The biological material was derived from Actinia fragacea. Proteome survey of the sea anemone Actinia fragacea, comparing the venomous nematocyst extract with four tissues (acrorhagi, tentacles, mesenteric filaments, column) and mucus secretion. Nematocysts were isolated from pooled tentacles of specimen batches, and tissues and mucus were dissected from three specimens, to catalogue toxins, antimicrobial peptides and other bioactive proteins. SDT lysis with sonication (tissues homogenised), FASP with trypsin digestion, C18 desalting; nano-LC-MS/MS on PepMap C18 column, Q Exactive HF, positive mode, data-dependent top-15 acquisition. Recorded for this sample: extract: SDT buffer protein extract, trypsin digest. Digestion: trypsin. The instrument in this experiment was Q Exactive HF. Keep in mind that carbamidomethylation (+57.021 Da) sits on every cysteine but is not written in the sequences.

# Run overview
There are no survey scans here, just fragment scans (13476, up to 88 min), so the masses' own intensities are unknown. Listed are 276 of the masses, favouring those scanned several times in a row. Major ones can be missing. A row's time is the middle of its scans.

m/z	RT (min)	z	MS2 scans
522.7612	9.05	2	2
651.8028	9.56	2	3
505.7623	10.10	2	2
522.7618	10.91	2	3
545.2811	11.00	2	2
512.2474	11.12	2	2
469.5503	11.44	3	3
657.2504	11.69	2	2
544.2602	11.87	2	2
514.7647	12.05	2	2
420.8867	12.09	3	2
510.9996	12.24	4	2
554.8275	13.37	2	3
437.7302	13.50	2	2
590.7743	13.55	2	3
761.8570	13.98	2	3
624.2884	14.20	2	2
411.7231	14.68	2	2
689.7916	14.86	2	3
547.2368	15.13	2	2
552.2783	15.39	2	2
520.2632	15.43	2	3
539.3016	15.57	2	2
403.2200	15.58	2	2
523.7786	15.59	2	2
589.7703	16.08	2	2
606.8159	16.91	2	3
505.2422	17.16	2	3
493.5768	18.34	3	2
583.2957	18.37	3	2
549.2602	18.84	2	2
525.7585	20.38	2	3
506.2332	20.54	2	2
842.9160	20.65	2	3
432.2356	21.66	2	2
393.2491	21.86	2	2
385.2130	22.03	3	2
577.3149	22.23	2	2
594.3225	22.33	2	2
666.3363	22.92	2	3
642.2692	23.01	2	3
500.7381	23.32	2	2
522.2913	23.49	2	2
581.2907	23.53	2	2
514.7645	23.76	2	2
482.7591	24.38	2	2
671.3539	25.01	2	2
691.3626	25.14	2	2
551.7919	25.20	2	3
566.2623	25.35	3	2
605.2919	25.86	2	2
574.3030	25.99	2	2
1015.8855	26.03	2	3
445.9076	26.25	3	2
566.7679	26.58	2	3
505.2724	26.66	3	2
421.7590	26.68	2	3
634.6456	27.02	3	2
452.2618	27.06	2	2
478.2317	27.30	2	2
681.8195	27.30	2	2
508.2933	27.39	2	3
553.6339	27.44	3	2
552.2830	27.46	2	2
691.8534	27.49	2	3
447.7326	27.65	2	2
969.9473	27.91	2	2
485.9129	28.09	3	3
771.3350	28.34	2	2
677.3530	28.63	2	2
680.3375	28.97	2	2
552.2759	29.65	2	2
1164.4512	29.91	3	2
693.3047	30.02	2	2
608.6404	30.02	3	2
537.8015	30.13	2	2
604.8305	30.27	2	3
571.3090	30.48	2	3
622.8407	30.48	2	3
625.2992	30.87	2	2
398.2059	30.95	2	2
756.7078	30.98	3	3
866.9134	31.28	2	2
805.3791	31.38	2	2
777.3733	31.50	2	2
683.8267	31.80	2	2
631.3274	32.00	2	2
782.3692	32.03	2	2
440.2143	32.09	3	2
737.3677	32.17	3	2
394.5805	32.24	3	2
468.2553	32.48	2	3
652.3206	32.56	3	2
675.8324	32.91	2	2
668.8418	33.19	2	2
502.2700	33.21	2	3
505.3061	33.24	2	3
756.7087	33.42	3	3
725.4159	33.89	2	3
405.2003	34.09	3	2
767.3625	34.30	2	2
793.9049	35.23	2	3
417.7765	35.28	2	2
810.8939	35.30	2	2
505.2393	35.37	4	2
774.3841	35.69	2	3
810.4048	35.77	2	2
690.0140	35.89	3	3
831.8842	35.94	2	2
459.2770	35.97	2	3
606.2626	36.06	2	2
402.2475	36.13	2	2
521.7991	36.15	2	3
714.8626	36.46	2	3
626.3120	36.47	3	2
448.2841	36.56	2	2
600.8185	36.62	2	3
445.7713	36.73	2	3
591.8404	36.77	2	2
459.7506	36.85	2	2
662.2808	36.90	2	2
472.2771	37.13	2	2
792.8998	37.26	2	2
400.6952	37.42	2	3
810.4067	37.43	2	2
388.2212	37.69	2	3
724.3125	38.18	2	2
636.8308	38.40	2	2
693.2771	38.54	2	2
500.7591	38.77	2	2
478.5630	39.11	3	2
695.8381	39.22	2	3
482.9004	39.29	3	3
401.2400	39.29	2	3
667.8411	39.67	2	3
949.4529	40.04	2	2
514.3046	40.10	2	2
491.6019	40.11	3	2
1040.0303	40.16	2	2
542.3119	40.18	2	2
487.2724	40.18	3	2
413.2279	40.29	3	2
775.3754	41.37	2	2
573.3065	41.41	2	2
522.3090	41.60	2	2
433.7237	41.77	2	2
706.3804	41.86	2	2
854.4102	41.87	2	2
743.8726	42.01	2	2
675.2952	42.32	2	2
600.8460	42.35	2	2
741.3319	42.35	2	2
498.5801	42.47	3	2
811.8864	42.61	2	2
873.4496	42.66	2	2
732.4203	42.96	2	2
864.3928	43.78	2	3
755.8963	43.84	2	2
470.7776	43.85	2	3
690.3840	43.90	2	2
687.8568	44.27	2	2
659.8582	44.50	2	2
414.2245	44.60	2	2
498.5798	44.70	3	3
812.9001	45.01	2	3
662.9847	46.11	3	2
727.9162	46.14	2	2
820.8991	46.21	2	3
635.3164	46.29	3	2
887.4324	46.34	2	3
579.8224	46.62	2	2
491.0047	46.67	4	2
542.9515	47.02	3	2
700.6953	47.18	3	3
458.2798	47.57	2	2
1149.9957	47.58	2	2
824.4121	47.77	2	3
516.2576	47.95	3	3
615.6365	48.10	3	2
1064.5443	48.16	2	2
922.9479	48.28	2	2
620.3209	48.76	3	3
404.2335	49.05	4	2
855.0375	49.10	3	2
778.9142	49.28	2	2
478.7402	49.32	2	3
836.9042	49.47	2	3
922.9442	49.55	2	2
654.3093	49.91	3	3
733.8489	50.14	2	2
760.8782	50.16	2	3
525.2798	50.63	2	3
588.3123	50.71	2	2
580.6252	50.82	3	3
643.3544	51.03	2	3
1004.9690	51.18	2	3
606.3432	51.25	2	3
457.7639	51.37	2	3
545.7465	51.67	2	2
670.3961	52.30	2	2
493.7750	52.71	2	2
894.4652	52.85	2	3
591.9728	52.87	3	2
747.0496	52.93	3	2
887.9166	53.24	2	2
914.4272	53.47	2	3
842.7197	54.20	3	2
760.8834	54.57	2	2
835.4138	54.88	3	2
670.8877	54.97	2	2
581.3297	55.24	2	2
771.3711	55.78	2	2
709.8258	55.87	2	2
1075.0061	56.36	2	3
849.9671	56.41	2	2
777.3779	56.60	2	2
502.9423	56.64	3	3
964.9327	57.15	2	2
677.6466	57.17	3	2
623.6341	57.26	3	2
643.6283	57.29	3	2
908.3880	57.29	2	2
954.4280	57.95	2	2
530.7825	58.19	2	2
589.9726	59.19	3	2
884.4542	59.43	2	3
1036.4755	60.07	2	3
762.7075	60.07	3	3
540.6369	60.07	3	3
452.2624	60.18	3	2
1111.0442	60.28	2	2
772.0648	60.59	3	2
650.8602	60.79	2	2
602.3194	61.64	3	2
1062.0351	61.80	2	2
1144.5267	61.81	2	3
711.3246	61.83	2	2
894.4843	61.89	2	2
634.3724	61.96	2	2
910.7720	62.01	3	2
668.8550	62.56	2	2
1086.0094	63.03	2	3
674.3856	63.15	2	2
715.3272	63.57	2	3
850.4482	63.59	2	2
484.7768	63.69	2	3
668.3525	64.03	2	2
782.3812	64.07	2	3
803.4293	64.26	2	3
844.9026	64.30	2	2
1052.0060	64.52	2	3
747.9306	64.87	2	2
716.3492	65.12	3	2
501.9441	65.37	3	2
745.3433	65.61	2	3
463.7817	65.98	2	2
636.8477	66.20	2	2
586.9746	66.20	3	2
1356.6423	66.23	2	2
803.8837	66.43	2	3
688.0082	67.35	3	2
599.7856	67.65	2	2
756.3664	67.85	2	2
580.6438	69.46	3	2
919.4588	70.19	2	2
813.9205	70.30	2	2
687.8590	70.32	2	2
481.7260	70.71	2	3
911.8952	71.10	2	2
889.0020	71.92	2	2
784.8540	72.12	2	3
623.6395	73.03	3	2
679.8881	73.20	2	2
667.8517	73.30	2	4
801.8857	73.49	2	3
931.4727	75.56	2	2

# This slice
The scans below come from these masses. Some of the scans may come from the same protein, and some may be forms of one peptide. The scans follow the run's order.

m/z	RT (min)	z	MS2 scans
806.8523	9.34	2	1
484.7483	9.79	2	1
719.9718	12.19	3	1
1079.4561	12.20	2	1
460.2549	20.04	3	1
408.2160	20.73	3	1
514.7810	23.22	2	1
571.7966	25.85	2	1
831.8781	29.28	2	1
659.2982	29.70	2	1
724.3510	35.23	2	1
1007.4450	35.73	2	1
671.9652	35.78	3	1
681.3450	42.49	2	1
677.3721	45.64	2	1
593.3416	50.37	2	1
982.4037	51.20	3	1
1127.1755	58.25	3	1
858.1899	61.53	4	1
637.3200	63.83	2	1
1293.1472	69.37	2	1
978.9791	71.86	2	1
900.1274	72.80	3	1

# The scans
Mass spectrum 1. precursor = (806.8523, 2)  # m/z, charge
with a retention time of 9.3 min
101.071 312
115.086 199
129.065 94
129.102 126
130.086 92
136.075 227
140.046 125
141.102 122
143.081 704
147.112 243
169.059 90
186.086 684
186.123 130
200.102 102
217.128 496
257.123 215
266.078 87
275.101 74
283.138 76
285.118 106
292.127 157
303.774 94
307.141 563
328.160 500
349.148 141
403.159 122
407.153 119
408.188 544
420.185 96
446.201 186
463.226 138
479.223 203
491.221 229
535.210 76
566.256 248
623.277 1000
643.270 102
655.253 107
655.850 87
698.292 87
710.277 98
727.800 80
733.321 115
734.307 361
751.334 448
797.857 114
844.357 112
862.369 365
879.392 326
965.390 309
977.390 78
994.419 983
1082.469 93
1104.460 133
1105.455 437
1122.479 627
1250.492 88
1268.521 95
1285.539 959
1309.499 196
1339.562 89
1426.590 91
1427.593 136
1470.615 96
Marked peaks:
623.277,y6
994.419,y9
1285.539,y11
143.081,b2
186.086,internal GQ
1122.479,y10
307.141,y2
408.188,y3
328.160,b4
751.334,y7
1105.455,y10-NH3
862.369,b8
734.307,b7
879.392,y8
101.071,immonium Q
566.256,y5
147.112,y1
491.221,b5
136.075,immonium Y
257.123,internal QQ
479.223,y4
115.086,a2
292.127,internal QY
349.148,internal GQY
463.226,a5
1104.460,y10-H2O
129.102,y1-H2O
407.153,internal YQD
733.321,y7-H2O
844.357,b8-H2O
200.102,b3
643.270,y11 2+
420.185,internal QYQ
1470.615,y13
1268.521,y11-NH3
129.065,internal AG
130.086,y1-NH3
698.292,y12-H2O 2+
977.390,y9-NH3
535.210,internal QYQD
Best candidate: AAGQYQDQQGSATCK (confidence 99%)

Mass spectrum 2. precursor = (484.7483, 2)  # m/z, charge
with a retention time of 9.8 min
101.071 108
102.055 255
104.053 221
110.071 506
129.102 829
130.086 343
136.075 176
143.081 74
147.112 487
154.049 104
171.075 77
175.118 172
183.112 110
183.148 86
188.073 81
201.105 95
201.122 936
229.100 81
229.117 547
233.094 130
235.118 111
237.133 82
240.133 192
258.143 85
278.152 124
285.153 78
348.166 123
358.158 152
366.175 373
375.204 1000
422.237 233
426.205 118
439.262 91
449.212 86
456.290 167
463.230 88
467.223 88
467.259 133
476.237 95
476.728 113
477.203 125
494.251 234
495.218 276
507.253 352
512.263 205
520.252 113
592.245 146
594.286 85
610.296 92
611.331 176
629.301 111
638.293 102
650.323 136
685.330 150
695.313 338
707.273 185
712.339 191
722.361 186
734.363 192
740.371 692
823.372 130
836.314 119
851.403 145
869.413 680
Marked peaks:
375.204,y3
201.122,a2
129.102,y1-H2O
740.371,y6
869.413,y7
229.117,b2
110.071,immonium H
147.112,y1
366.175,internal EVH
130.086,y1-NH3
495.218,internal EEVH
102.055,immonium E
494.251,y4-H2O
104.053,immonium M
512.263,y4
722.361,y6-H2O
611.331,y5
358.158,b3
851.403,y7-H2O
278.152,y2
348.166,internal EVH-H2O
426.205,y7-H2O 2+
235.118,internal HP
201.105,internal PM-CO
463.230,internal EVHP
594.286,b5
237.133,internal VH
229.100,internal PM
Best candidate: VEEVHPMK (confidence 99%)

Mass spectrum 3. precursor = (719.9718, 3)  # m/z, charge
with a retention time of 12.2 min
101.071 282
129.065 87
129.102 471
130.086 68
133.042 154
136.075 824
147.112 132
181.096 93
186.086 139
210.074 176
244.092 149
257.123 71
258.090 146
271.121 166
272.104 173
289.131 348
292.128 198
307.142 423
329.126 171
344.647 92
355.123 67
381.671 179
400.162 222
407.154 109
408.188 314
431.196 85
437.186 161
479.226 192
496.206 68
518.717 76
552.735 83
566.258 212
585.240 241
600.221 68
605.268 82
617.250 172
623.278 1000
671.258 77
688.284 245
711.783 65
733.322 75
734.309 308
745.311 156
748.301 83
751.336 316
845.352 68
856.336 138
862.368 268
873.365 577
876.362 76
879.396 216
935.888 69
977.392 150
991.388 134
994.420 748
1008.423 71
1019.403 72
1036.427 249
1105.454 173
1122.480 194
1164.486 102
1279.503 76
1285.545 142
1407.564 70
Compared with scan 1, the neutral mass is about 545.20 Da heavier. Recurring here: scan 1's y4, y5, y6, y7, y8, y9, y10 and y11. Moved by the same mass: that scan's b2 to 688.284 (b6 here), b3 to 745.311 (b7 here), b4 to 873.365 (b8 here), b5 to 1036.427 (b9 here), b7 to 1279.503 (b11 here).
Marked peaks:
623.278,y6
136.075,immonium Y
994.420,y9
873.365,b8
129.102,y1-H2O
307.142,y2
289.131,b2
751.336,y7
408.188,y3
734.309,y7-NH3
101.071,immonium Q
862.368,y8-NH3
1036.427,b9
688.284,b6
585.240,internal PCAAGQ
400.162,internal PCAA
879.396,y8
566.258,y5
292.128,internal QY
1122.480,y10
479.226,y4
272.104,b2-NH3
1105.454,y10-NH3
617.250,b5
329.126,internal PCA
271.121,b2-H2O
437.186,b8 2+
745.311,b7
133.042,a1
977.392,y9-NH3
244.092,internal QD
258.090,internal PC
1285.545,y11
186.086,internal GQ
856.336,b8-NH3
147.112,y1
407.154,internal YQD
1164.486,b10
344.647,b6 2+
129.065,internal AG
431.196,y8-H2O 2+
552.735,y10-H2O 2+
605.268,y6-H2O
671.258,b6-NH3
518.717,b9 2+
1279.503,b11
733.322,y7-H2O
1019.403,b9-NH3
257.123,internal QQ
1407.564,b12
130.086,y1-NH3
600.221,b5-NH3
Best candidate: CKPCAAGQYQDQQGSATCK (confidence 99%)

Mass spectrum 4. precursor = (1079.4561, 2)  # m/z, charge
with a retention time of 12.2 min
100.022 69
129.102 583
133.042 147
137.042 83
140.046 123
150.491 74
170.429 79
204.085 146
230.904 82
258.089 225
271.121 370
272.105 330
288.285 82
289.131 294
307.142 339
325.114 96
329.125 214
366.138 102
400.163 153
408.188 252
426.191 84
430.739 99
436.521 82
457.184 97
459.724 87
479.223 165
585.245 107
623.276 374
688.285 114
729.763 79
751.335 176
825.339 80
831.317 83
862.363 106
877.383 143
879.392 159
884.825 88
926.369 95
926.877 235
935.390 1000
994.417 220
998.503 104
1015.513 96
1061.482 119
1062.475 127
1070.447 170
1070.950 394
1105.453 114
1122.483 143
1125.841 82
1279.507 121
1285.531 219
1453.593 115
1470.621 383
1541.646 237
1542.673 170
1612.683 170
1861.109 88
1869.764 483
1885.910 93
The same neutral mass as scan 3, in a different charge state and at about the same time. Shared peaks include that scan's y3, y4, y6, y7, y8, y9, y10 and y11.
Marked peaks:
935.390,y17 2+
129.102,y1-H2O
1869.764,y17
1070.950,parent-H2O 2+ 13C
1470.621,y13
623.276,y6
271.121,b2-H2O
307.142,y2
272.105,b2-NH3
289.131,b2
408.188,y3
1541.646,y14
926.877,y17-NH3 2+
258.089,internal PC
994.417,y9
1285.531,y11
329.125,internal PCA
751.335,y7
1070.447,parent-H2O 2+
1612.683,y15
479.223,y4
879.392,y8
400.163,internal PCAA
133.042,a1
1122.483,y10
1279.507,b11
1453.593,y13-NH3
1105.453,y10-NH3
688.285,b6
862.363,y8-NH3
457.184,internal PCAAG
Best candidate: CKPCAAGQYQDQQGSATCK (confidence 98%)

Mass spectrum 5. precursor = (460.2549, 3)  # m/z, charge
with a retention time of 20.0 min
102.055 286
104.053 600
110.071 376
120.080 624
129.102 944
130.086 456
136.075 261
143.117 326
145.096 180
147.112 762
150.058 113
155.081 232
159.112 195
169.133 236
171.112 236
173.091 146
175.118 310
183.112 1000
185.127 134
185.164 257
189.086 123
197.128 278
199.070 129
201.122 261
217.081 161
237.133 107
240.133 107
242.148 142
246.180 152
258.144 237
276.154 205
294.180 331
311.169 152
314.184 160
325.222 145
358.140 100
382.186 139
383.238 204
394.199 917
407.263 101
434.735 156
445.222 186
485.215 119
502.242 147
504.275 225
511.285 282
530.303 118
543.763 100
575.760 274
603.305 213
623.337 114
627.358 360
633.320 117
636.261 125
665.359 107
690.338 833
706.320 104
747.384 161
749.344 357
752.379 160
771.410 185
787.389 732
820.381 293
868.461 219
Marked peaks:
129.102,y1-H2O
147.112,y1
120.080,immonium F
130.086,y1-NH3
110.071,immonium H
627.358,y5
294.180,internal PVP
511.285,b5
868.461,y8
383.238,y3
771.410,y7
314.184,y5 2+
434.735,y8 2+
246.180,y2
325.222,internal KPV
382.186,internal PFH
530.303,y4
665.359,b7
Best candidate: ADKPVPGSPFHVK (confidence 99%)

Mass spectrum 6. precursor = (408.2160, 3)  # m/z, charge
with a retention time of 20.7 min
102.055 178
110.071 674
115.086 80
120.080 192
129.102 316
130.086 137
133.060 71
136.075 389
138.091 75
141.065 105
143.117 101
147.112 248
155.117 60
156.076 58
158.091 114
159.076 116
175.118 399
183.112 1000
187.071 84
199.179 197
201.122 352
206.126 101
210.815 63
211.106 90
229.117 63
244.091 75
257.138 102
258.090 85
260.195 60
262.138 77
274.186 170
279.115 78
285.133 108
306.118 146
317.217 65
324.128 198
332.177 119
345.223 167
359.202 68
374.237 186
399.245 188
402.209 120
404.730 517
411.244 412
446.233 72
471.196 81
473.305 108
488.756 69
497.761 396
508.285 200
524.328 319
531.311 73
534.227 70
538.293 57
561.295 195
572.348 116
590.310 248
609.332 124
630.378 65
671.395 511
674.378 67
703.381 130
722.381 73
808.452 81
Marked peaks:
110.071,immonium H
404.730,y6 2+
671.395,y5
411.244,y3
175.118,y1
497.761,y8 2+
201.122,a2
524.328,y4
324.128,internal GEH
120.080,immonium F
102.055,a1
274.186,y2
306.118,internal GEH-H2O
402.209,parent-H2O 3+
332.177,y8 3+
159.076,internal GE-CO
158.091,y1-NH3
285.133,internal HF
257.138,internal HF-CO
206.126,y3 2+
211.106,b2-H2O
187.071,internal GE
471.196,internal GEHF
808.452,y6
534.227,b5-H2O
488.756,y8-H2O 2+
229.117,b2
538.293,y9-H2O 2+
Best candidate: EVGEHFIHVR (confidence 99%)

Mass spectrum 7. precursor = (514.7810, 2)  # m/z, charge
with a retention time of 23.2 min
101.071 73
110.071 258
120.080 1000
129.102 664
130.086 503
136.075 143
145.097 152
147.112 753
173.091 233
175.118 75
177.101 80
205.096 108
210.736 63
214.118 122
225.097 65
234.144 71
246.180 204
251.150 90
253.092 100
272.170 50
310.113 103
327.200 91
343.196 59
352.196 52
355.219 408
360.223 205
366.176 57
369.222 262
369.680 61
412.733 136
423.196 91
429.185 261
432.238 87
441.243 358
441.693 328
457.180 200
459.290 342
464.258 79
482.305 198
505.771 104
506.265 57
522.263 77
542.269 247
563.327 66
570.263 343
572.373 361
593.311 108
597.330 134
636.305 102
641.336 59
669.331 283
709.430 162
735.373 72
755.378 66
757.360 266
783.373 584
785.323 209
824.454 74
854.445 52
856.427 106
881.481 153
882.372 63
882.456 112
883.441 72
Marked peaks:
120.080,immonium F
147.112,y1
129.102,y1-H2O
783.373,b7
130.086,y1-NH3
355.219,y6 2+
572.373,y5
441.243,y8 2+
570.263,b5
459.290,y4
669.331,b6
429.185,a4
110.071,immonium H
542.269,a5
360.223,y3
246.180,y2
457.180,b4
709.430,y6
881.481,y8
412.733,y7 2+
214.118,internal VN
205.096,b2
505.771,parent-H2O 2+
310.113,internal GDH
253.092,internal DH
327.200,internal LVN
423.196,internal GDHL
251.150,internal HL
432.238,y8-H2O 2+
177.101,a2
464.258,internal HLVN
824.454,y7
755.378,a7
225.097,internal DH-CO
343.196,y3-NH3
641.336,a6
366.176,internal DHL
506.265,parent-NH3 2+
Best candidate: FGDHLVNVK (confidence 99%)

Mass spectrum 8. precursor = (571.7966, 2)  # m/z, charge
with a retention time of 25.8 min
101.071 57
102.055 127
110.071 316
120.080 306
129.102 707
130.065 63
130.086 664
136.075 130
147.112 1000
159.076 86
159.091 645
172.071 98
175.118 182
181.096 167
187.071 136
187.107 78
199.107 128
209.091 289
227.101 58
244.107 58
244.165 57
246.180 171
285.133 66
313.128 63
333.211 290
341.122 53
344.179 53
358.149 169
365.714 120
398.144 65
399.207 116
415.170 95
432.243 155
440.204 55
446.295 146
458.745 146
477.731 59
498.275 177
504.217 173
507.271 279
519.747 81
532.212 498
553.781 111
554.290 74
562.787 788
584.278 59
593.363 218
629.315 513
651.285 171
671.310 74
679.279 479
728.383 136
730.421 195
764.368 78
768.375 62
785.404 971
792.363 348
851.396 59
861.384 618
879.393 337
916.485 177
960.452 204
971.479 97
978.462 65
Marked peaks:
147.112,y1
562.787,parent-H2O 2+
129.102,y1-H2O
130.086,y1-NH3
532.212,b5-H2O
679.279,b6-H2O
792.363,b7-H2O
879.393,b8-H2O
110.071,immonium H
120.080,immonium F
333.211,y3
209.091,b2-H2O
507.271,y9 2+
593.363,y5
730.421,y6
916.485,y8
246.180,y2
458.745,y8 2+
446.295,y4
187.071,internal GE
199.107,a2
102.055,a1
365.714,y6 2+
159.076,internal GE-CO
187.107,internal SV
285.133,internal HF
978.462,b9-H2O
227.101,b2
440.204,b8-H2O 2+
Best candidate: EPGEHFLSVK (confidence 99%)
Likely interfering peptide: NGWGVMVSHR (2+, m/z 571.78): b2 172.071, y1 175.118, b3 358.149, y3 399.207, b4 415.170, y4 498.275, y5 629.315, y6 728.383, y7 785.404, y8 971.479

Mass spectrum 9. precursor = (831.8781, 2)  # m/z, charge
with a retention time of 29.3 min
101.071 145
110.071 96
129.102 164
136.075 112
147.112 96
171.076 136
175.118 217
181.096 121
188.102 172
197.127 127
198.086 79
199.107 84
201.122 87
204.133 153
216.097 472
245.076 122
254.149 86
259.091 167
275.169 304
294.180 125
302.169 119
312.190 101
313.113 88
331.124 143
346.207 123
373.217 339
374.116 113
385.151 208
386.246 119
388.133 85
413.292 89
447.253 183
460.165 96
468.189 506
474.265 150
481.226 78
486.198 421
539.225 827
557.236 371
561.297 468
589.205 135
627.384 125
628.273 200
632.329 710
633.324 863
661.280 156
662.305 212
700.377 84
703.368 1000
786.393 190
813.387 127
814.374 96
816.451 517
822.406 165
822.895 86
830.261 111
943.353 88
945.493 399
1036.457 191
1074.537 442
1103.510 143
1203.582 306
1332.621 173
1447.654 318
Marked peaks:
703.368,y7
632.329,y6
816.451,y8
216.097,b2
561.297,y5
1074.537,y10
945.493,y9
373.217,y3
1447.654,y13
1203.582,y11
175.118,y1
1332.621,y12
188.102,a2
259.091,internal EE
474.265,y4
331.124,b3
589.205,b5
245.076,internal DE
181.096,internal TP-H2O
374.116,internal DEE
830.261,b7-NH3
460.165,b4
943.353,b8-NH3
313.113,b3-H2O
388.133,internal EEE
199.107,internal TP
198.086,b2-H2O
Best candidate: NTDEEEEIAASTPTR (confidence 99%)

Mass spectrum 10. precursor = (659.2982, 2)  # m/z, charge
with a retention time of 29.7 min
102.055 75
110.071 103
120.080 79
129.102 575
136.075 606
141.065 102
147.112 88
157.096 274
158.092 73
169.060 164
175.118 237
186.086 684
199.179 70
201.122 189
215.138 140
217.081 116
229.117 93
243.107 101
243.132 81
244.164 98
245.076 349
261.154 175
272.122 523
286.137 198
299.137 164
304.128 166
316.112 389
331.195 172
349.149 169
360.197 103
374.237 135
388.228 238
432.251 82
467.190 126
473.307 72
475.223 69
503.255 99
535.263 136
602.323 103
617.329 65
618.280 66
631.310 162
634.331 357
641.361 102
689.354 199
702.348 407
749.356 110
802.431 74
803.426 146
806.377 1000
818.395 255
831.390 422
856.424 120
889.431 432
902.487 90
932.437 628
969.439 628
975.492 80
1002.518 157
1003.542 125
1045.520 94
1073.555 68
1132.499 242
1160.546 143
Marked peaks:
806.377,y7
186.086,b2
969.439,y8
136.075,immonium Y
272.122,internal GDV
634.331,y5
1132.499,y9
175.118,y1
349.149,b3
169.060,b2-NH3
535.263,y4
749.356,y6
158.092,a2
Best candidate: ANYYGDVCTVR (confidence 99%)

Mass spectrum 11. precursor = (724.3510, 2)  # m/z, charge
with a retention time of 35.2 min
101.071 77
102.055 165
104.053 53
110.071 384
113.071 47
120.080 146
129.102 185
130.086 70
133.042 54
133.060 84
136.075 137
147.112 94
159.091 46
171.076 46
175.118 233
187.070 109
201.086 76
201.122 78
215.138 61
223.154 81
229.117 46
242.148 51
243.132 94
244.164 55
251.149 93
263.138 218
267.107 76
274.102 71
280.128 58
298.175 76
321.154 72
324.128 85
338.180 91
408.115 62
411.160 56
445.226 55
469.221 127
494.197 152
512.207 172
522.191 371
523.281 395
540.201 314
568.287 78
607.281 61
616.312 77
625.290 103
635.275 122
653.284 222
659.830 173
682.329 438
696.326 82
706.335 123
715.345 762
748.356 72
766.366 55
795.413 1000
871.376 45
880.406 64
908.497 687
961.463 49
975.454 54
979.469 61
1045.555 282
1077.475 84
Marked peaks:
795.413,y6
715.345,parent-H2O 2+
908.497,y7
682.329,y5
523.281,y8 2+
110.071,immonium H
522.191,b5-H2O
540.201,b5
1045.555,y8
175.118,y1
653.284,b6
659.830,y11 2+
512.207,a5
102.055,a1
136.075,immonium Y
469.221,y3
635.275,b6-H2O
187.070,internal GE
625.290,a6
251.149,internal HI
338.180,y2
324.128,internal GEH
223.154,internal HI-CO
568.287,y4
616.312,y10 2+
267.107,internal EH
748.356,b7-H2O
321.154,y2-NH3
274.102,b3
880.406,b8
979.469,b9
411.160,internal SGEH
766.366,b7
104.053,immonium M
961.463,b9-H2O
Best candidate: ESGEHIINVMYR (confidence 99%)

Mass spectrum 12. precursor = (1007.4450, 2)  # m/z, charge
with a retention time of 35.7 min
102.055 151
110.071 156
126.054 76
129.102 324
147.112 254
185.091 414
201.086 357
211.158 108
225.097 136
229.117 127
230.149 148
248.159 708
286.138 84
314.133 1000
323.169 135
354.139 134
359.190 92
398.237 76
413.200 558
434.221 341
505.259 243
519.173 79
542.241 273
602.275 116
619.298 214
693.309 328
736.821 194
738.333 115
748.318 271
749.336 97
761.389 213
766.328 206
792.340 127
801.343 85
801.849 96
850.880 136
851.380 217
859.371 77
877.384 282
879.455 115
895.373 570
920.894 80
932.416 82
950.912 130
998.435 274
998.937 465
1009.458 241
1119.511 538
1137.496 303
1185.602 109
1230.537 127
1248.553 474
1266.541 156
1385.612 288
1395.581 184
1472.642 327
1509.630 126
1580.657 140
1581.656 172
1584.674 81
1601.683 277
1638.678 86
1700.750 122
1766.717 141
Marked peaks:
314.133,b3
248.159,y2
895.373,b8
413.200,b4
1119.511,y10
1248.553,y11
998.937,parent-NH3 2+
185.091,b2
201.086,internal AE
434.221,y4
693.309,y12 2+
1472.642,y13
129.102,y1-H2O
1137.496,b10
1385.612,y12
877.384,y8
1601.683,y14
998.435,parent-H2O 2+
542.241,b5
748.318,b7-H2O
147.112,y1
505.259,y5
851.380,y15 2+ 13C
619.298,y6
766.328,b7
736.821,y13 2+
1395.581,b12
1581.656,b14 13C
110.071,immonium H
1266.541,b11
102.055,immonium E
230.149,y2-H2O
1766.717,b16
1580.657,b14
850.880,y15 2+
225.097,internal SH
354.139,internal ESH
950.912,y17 2+
229.117,internal EV
1230.537,y11-H2O
792.340,y14-H2O 2+
1509.630,b13
1700.750,y15
602.275,y6-NH3
738.333,a7
801.849,y14 2+ 13C
359.190,y3-H2O
801.343,y14 2+
286.138,a3
859.371,y8-H2O
Best candidate: (ac)-AAEVESHEIEEENAGETK (confidence 99%)

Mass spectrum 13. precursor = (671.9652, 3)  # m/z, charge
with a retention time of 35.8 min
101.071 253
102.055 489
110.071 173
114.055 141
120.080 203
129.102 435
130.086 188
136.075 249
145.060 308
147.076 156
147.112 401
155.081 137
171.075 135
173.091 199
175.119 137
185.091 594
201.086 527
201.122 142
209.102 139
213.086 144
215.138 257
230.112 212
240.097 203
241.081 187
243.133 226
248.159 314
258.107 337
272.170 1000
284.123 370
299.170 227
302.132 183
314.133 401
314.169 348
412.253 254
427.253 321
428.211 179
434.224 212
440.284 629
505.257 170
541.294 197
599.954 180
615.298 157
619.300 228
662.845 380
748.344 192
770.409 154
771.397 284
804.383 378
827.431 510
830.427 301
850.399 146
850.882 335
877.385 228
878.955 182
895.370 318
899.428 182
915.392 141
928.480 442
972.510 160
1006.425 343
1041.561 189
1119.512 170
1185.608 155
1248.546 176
The same neutral mass as scan 12, in a different charge state and at about the same time. Recurring here: scan 12's y2, y4, y5, y6, y8, y10, y11 and y15 2+.
Marked peaks:
185.091,b2
102.055,immonium E
129.102,y1-H2O
314.133,b3
147.112,y1
1006.425,y9
258.107,internal AGE
850.882,y15 2+
895.370,b8
248.159,y2
877.385,y8
619.300,y6
434.224,y4
240.097,internal AGE-H2O
748.344,y7
130.086,y1-NH3
1248.546,y11
110.071,immonium H
1119.512,y10
505.257,y5
114.055,b1
915.392,y16 2+
209.102,y4-NH3 2+
Best candidate: (ac)-AAEVESHEIEEENAGETK (confidence 99%)

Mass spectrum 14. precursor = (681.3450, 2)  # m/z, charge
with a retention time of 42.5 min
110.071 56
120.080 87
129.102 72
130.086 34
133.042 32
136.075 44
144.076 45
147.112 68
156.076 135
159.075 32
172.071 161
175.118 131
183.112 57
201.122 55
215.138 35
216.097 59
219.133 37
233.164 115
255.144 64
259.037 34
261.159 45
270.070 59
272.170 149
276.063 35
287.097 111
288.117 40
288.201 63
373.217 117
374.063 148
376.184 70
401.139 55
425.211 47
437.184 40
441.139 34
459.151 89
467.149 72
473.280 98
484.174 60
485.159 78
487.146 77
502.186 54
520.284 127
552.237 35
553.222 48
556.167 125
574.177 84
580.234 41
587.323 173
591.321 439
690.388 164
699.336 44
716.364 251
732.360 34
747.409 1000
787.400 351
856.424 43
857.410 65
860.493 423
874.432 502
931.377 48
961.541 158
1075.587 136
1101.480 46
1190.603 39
Marked peaks:
747.409,y7
591.321,y5
860.493,y8
690.388,y6
172.071,b2
961.541,y9
272.170,y2
1075.587,y10
175.118,y1
520.284,y4
373.217,y3
287.097,b3
120.080,immonium F
485.159,b5-NH3
255.144,y2-NH3
484.174,b5-H2O
270.070,b3-NH3
216.097,internal NT
401.139,b4
502.186,b5
144.076,a2
1190.603,y11
215.138,internal TL
Best candidate: NGDNTLGVAFTPR (confidence 99%)

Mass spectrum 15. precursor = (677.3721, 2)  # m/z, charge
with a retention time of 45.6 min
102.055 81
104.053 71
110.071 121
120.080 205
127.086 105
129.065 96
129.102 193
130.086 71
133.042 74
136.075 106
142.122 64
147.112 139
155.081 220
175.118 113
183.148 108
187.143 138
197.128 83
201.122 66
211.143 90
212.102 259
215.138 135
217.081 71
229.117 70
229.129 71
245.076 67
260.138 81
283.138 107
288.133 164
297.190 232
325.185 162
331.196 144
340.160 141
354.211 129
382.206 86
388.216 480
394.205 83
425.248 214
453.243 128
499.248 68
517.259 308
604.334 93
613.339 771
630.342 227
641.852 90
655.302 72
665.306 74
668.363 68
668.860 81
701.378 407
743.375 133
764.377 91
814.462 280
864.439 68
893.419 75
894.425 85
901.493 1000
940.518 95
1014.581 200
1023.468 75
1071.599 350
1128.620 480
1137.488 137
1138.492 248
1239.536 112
Marked peaks:
901.493,y9
613.339,y13 2+
1128.620,y12
388.216,y4
701.378,y7
1071.599,y11
517.259,y5
814.462,y8
212.102,internal GPG
630.342,y6
155.081,internal GP
425.248,a6
1014.581,y10
129.102,y1-H2O
325.185,internal PGGL
331.196,y3
340.160,b5
147.112,y1
453.243,b6
283.138,b4
127.086,internal GP-CO
129.065,b2
604.334,y13-H2O 2+
641.852,y14 2+
668.860,parent-NH3 2+
102.055,immonium E
130.086,y1-NH3
668.363,parent-H2O 2+
499.248,y5-H2O
201.122,internal LS
Best candidate: AGPGGLSLAIEGPSK (confidence 99%)

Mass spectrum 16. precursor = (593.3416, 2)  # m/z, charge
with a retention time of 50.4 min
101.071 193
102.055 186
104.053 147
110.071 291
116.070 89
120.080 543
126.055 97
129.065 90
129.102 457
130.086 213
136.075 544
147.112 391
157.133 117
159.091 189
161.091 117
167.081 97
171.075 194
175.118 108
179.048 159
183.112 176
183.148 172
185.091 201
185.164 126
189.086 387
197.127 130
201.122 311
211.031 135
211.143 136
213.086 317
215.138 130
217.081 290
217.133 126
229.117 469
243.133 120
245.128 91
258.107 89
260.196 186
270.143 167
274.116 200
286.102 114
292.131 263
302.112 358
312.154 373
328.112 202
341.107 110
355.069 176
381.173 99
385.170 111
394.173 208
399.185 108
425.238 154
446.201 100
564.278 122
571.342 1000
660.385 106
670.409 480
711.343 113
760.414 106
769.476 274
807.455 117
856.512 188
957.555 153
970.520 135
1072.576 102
Marked peaks:
571.342,y5
670.409,y6
229.117,b2
129.102,y1-H2O
147.112,y1
312.154,b3-H2O
201.122,a2
769.476,y7
130.086,y1-NH3
856.512,y8
260.196,y2
425.238,internal PDVI
957.555,y9
399.185,b4-H2O
1072.576,y10
Best candidate: LDTSVVPDVIK (confidence 99%)

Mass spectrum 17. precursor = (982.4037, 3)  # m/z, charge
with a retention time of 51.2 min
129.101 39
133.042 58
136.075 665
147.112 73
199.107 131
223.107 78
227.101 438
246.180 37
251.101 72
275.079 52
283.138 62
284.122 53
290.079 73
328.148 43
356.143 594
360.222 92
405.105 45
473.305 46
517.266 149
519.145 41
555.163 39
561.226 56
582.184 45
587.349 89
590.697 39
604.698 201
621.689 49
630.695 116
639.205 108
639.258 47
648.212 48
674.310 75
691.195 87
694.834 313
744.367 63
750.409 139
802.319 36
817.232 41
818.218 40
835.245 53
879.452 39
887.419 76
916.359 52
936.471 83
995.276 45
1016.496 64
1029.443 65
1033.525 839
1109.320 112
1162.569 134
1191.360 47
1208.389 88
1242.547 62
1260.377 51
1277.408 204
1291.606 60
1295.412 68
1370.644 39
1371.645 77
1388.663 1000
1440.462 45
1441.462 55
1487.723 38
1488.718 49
Marked peaks:
1388.663,y12
1033.525,y9
136.075,immonium Y
356.143,internal PEE
227.101,internal PE
694.834,y12 2+
1277.408,b12-H2O
517.266,y9 2+
750.409,y6
1162.569,y10
199.107,internal PE-CO
1109.320,b10
360.222,y3
587.349,y5
1208.389,b11
691.195,b6
936.471,y8
223.107,internal SY-CO
1371.645,y12-NH3
674.310,internal PGEYNI
147.112,y1
290.079,b2
251.101,internal SY
1295.412,b12
1016.496,y9-NH3
744.367,y13 2+
1291.606,y11
133.042,a1
561.226,internal PGEYN
1441.462,b13-NH3
284.122,internal EPG
835.245,b8
275.079,internal CN
1488.718,y13 13C
1191.360,b11-NH3
639.258,internal PEEPGE
473.305,y4
405.105,b3
995.276,b9
1440.462,b13-H2O
519.145,b4
817.232,b8-H2O
818.218,b8-NH3
129.101,y1-H2O
1370.644,y12-H2O
879.452,y7
1487.723,y13
246.180,y2
Best candidate: CEDNGDGSCNVSYVPEEPGEYNINVK (confidence 90%)

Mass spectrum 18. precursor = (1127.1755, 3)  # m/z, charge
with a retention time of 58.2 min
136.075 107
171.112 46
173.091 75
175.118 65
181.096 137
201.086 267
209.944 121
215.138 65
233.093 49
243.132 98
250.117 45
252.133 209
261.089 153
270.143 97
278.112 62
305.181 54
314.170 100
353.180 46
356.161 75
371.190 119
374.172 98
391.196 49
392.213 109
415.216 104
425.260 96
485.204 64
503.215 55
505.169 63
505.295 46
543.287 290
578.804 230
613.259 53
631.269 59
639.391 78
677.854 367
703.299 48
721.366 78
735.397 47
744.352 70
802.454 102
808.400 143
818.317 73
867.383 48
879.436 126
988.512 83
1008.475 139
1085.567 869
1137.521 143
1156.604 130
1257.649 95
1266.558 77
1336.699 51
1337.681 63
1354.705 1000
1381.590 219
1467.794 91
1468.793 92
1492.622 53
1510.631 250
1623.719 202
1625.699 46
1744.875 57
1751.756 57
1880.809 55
Marked peaks:
1354.705,y12
1085.567,y9
677.854,y12 2+
543.287,y9 2+
201.086,b2
578.804,y10 2+
252.133,internal PTA-H2O
1156.604,y10
136.075,immonium Y
415.216,b4
802.454,y6
314.170,b3
243.132,internal EI
270.143,internal PTA
425.260,y3
1257.649,y11
1468.793,y13 13C
1467.794,y13
988.512,y8
639.391,y5
173.091,a2
215.138,internal IT
175.118,y1
505.169,internal TCQD
1337.681,y12-NH3
278.112,internal NY
1336.699,y12-H2O
391.196,internal INY
703.299,b6
250.117,internal NY-CO
Best candidate: AEITCQDNGDGSCNINYLPTAPGEYTIHIR (confidence 90%)

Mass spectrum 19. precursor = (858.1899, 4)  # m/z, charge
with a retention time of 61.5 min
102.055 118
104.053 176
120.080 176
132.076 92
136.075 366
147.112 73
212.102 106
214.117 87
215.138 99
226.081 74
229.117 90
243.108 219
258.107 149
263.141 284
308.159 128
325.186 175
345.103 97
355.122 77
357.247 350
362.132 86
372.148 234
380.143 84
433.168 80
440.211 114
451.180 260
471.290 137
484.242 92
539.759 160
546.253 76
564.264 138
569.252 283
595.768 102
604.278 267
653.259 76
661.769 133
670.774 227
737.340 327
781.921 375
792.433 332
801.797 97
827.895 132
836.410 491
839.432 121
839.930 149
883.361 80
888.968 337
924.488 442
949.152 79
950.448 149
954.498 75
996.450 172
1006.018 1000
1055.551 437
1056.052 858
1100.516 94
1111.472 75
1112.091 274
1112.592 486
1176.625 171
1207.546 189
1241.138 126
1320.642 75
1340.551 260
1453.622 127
Marked peaks:
1006.018,y18 2+
1056.052,y19 2+ 13C
836.410,b8
1112.592,y20 2+ 13C
924.488,y17 2+
1055.551,y19 2+
781.921,y14 2+
136.075,immonium Y
357.247,y3
888.968,y16 2+
792.433,y7
737.340,b7
569.252,b5
1112.091,y20 2+
372.148,internal NQE
243.108,internal NQ
1207.546,b11
120.080,immonium F
325.186,b3
1176.625,y21 2+
258.107,internal QE
950.448,b9
839.930,y15 2+ 13C
471.290,y4
308.159,b3-NH3
839.432,y15 2+
102.055,immonium E
440.211,b4
212.102,b2
229.117,internal ID
214.117,internal VN
954.498,y26 3+
1320.642,b12
147.112,y1
Best candidate: NPIDEPAVNQELVYAVDARPVEAFPSHNPIK (confidence 85%) or PNIDEPAVNQELVYAVDARPVEAFPSHNPIK (confidence 10%)
The peaks leave doubt about the order of one residue pair.

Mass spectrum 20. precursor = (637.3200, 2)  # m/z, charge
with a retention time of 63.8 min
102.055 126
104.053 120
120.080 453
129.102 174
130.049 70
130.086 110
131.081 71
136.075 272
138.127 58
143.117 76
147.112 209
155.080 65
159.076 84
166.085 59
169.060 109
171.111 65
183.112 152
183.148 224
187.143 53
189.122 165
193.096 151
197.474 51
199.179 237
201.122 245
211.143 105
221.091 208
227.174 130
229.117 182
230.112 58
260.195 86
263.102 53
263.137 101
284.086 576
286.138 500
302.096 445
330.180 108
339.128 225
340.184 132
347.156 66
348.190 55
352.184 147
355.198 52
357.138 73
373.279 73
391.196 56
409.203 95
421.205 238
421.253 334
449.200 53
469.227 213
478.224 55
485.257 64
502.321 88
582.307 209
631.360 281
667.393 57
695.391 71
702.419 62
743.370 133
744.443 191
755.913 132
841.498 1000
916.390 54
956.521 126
Marked peaks:
841.498,y7
284.086,b3-H2O
302.096,b3
421.253,y7 2+
631.360,y5
469.227,internal PIEE
582.307,internal PIEEL
147.112,y1
744.443,y6
129.102,y1-H2O
340.184,internal PIE
102.055,a1
104.053,immonium M
130.086,y1-NH3
169.060,b2-H2O
502.321,y4
260.195,y2
159.076,a2
373.279,y3
695.391,internal PIEELL
485.257,internal IEEL
Best candidate: EGDMPIEELLK (confidence 99%)

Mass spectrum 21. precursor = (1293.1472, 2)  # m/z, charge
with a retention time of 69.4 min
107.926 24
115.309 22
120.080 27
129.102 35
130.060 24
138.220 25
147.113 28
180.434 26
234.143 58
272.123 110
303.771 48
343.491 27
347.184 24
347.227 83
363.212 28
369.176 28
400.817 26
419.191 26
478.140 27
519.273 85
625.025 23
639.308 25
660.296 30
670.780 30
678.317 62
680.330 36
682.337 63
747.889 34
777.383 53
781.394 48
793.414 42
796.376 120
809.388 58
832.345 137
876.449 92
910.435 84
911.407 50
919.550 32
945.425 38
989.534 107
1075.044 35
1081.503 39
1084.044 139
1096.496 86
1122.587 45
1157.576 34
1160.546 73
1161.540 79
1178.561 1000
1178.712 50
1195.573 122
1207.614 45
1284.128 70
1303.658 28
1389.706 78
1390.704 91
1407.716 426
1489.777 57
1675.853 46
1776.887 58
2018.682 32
Marked peaks:
1178.561,y11
1407.716,b14
1084.044,y21 2+
1195.573,b12
796.376,y7
272.123,b3
1390.704,y13
1096.496,b11
519.273,y5
910.435,b9
347.227,y3
1161.540,y11-NH3
1389.706,b14-H2O
1160.546,y11-H2O
1284.128,parent-H2O 2+
682.337,y6
1776.887,y17
234.143,y2
809.388,b8
1489.777,y14
911.407,y8
781.394,b16 2+
1675.853,y16
1081.503,y10
129.102,y1-H2O
1075.044,y21-H2O 2+
1157.576,y22 2+
660.296,internal PGLDNY
147.113,y1
120.080,immonium F
419.191,b4
Best candidate: GDVFPVGHTADVVIPGLDNYGDLSK (confidence 99%)

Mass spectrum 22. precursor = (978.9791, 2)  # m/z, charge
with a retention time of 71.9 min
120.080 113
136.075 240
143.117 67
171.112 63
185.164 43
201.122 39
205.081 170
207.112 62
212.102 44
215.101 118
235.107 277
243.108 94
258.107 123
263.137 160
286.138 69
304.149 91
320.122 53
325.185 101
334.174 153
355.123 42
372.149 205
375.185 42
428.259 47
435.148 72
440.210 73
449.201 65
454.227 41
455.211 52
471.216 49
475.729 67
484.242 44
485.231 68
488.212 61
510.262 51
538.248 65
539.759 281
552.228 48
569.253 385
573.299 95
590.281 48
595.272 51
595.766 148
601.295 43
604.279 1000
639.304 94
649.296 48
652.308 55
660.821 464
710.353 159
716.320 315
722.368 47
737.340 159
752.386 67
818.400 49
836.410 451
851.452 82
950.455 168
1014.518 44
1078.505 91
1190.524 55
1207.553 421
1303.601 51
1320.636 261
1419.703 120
Compared with scan 19, this peptide measures about 1472.79 Da lighter. The peaks in common include that scan's b3, b4, b5, b7, b8, b9, b11 and b12.
Marked peaks:
836.410,b8
1207.553,b11
569.253,b5
1320.636,b12
136.075,immonium Y
372.149,internal NQE
205.081,y2
950.455,b9
737.340,b7
334.174,internal VYA
1419.703,b13
325.185,b3
639.304,internal PAVNQE
1078.505,b10
304.149,y3
440.210,b4
286.138,y3-H2O
485.231,internal NQEL
449.201,internal YAVD
538.248,y5
1190.524,b11-NH3
455.211,internal PIDE
510.262,internal PAVNQ
1303.601,b12-NH3
471.216,internal VNQE
818.400,b8-H2O
552.228,b5-NH3
212.102,b2
375.185,y4
Best candidate: NPIDEPAVNQELVYAVDA (confidence 99%)

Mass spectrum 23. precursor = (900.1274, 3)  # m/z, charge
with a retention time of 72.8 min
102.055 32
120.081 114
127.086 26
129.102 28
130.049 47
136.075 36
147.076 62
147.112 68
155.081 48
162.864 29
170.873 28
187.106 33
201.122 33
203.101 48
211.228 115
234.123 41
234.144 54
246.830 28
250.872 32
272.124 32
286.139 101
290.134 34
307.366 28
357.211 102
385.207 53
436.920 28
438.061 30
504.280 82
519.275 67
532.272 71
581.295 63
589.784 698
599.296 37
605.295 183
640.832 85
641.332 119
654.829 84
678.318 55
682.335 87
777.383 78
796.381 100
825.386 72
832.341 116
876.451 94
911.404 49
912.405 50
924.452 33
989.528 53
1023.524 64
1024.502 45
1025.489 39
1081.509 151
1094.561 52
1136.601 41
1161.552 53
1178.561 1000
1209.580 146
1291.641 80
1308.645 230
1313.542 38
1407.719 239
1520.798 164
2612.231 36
Against scan 21, this peptide measures about 113.08 Da heavier. Shared peaks include that scan's y1, y2, y5, y6, y7, y8, y10 and y11. Shifted by that mass: scan 21's b3 to 385.207 (b4 here), b4 to 532.272 (b5 here), b9 to 1023.524 (b10 here), b11 to 1209.580 (b12 here), b12 to 1308.645 (b13 here).
Marked peaks:
1178.561,y11
589.784,y11 2+
1407.719,b14
1308.645,b13
605.295,b12 2+
1520.798,b15
1081.509,y10
1209.580,b12
120.081,immonium F
357.211,a4
286.139,b3
796.381,y7
682.335,y6
654.829,b13 2+
504.280,a5
1291.641,y12
532.272,b5
147.112,y1
519.275,y5
1023.524,b10
234.144,y2
1161.552,y11-NH3
385.207,b4
1094.561,b11
912.405,y8 13C
911.404,y8
155.081,internal PG
1024.502,y9
136.075,immonium Y
201.122,internal LS
272.124,internal GDV
129.102,y1-H2O
127.086,internal PG-CO
Best candidate: LGDVFPVGHTADVVIPGLDNYGDLSK (confidence 99%)

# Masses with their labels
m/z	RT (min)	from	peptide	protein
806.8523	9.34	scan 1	AAGQYQDQQGSATCK	Sushi, von Willebrand factor type A, EGF and pentraxin domain-containing protein 1-like (A0A6P8IUS3)
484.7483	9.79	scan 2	VEEVHPMK	Filamin-A-like (A0A6P8IWE9)
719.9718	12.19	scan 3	CKPCAAGQYQDQQGSATCK	Sushi, von Willebrand factor type A, EGF and pentraxin domain-containing protein 1-like (A0A6P8IUS3)
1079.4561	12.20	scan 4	CKPCAAGQYQDQQGSATCK	Sushi, von Willebrand factor type A, EGF and pentraxin domain-containing protein 1-like (A0A6P8IUS3)
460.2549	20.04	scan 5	ADKPVPGSPFHVK	Filamin-A-like (A0A6P8IWE9)
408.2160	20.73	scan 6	EVGEHFIHVR	Filamin-A-like (A0A6P8IWE9)
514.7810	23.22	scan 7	FGDHLVNVK	Filamin-A-like (A0A6P8IWE9)
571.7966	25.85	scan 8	EPGEHFLSVK	Filamin-A-like (A0A6P8IWE9)
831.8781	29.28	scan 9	NTDEEEEIAASTPTR	Protein OSCP1-like (A0A6P8IR72)
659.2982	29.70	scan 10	ANYYGDVCTVR	Sushi, von Willebrand factor type A, EGF and pentraxin domain-containing protein 1-like (A0A6P8IUS3)
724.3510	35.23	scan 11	ESGEHIINVMYR	Filamin-A-like (A0A6P8IWE9)
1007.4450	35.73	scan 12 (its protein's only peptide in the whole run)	(ac)-AAEVESHEIEEENAGETK	Density-regulated protein (A0A6P8HLK4) (rests on one peptide)
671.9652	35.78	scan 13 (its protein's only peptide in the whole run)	(ac)-AAEVESHEIEEENAGETK	Density-regulated protein (A0A6P8HLK4) (rests on one peptide)
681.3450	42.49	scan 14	NGDNTLGVAFTPR	Filamin-A-like (A0A6P8IWE9)
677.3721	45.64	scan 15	AGPGGLSLAIEGPSK	Filamin-A-like (A0A6P8IWE9)
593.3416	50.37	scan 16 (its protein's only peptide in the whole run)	LDTSVVPDVIK	Intraflagellar transport protein 52 homolog (A0A6P8H6U5) (rests on one peptide)
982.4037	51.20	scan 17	CEDNGDGSCNVSYVPEEPGEYNINVK	Filamin-A-like (A0A6P8IWE9)
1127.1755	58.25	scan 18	AEITCQDNGDGSCNINYLPTAPGEYTIHIR	Filamin-A-like (A0A6P8IWE9)
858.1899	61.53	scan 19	NPIDEPAVNQELVYAVDARPVEAFPSHNPIK	Filamin-A-like (A0A6P8IWE9)
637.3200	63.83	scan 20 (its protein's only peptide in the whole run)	EGDMPIEELLK	Helicase domino-like isoform X1 (A0A6P8HXI5) (rests on one peptide)
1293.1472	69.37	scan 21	GDVFPVGHTADVVIPGLDNYGDLSK	Filamin-A-like (A0A6P8IWE9)
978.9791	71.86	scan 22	NPIDEPAVNQELVYAVDA	Filamin-A-like (A0A6P8IWE9)
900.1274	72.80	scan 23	LGDVFPVGHTADVVIPGLDNYGDLSK	Filamin-A-like (A0A6P8IWE9)

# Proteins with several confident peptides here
- Scans 1, 3, 4 and 10: 3 peptides of Sushi, von Willebrand factor type A, EGF and pentraxin domain-containing protein 1-like (LOC116304347, A0A6P8IUS3, Actinia tenebrosa). These scans cover residues 302-312 and 674-692 of its 884 residues.
- Scans 2, 5, 6, 7, 8, 11, 14, 15, 17, 18, 19, 21, 22 and 23: 14 peptides of Filamin-A-like (LOC116305872, A0A6P8IWE9, Actinia tenebrosa). These scans cover residues 1498-1510, 1526-1556, 1644-1658, 1663-1688, 1800-1825, 1859-1868, 2023-2045, 2067-2074, 2510-2521, 2585-2614 and 2702-2710 of its 2923 residues.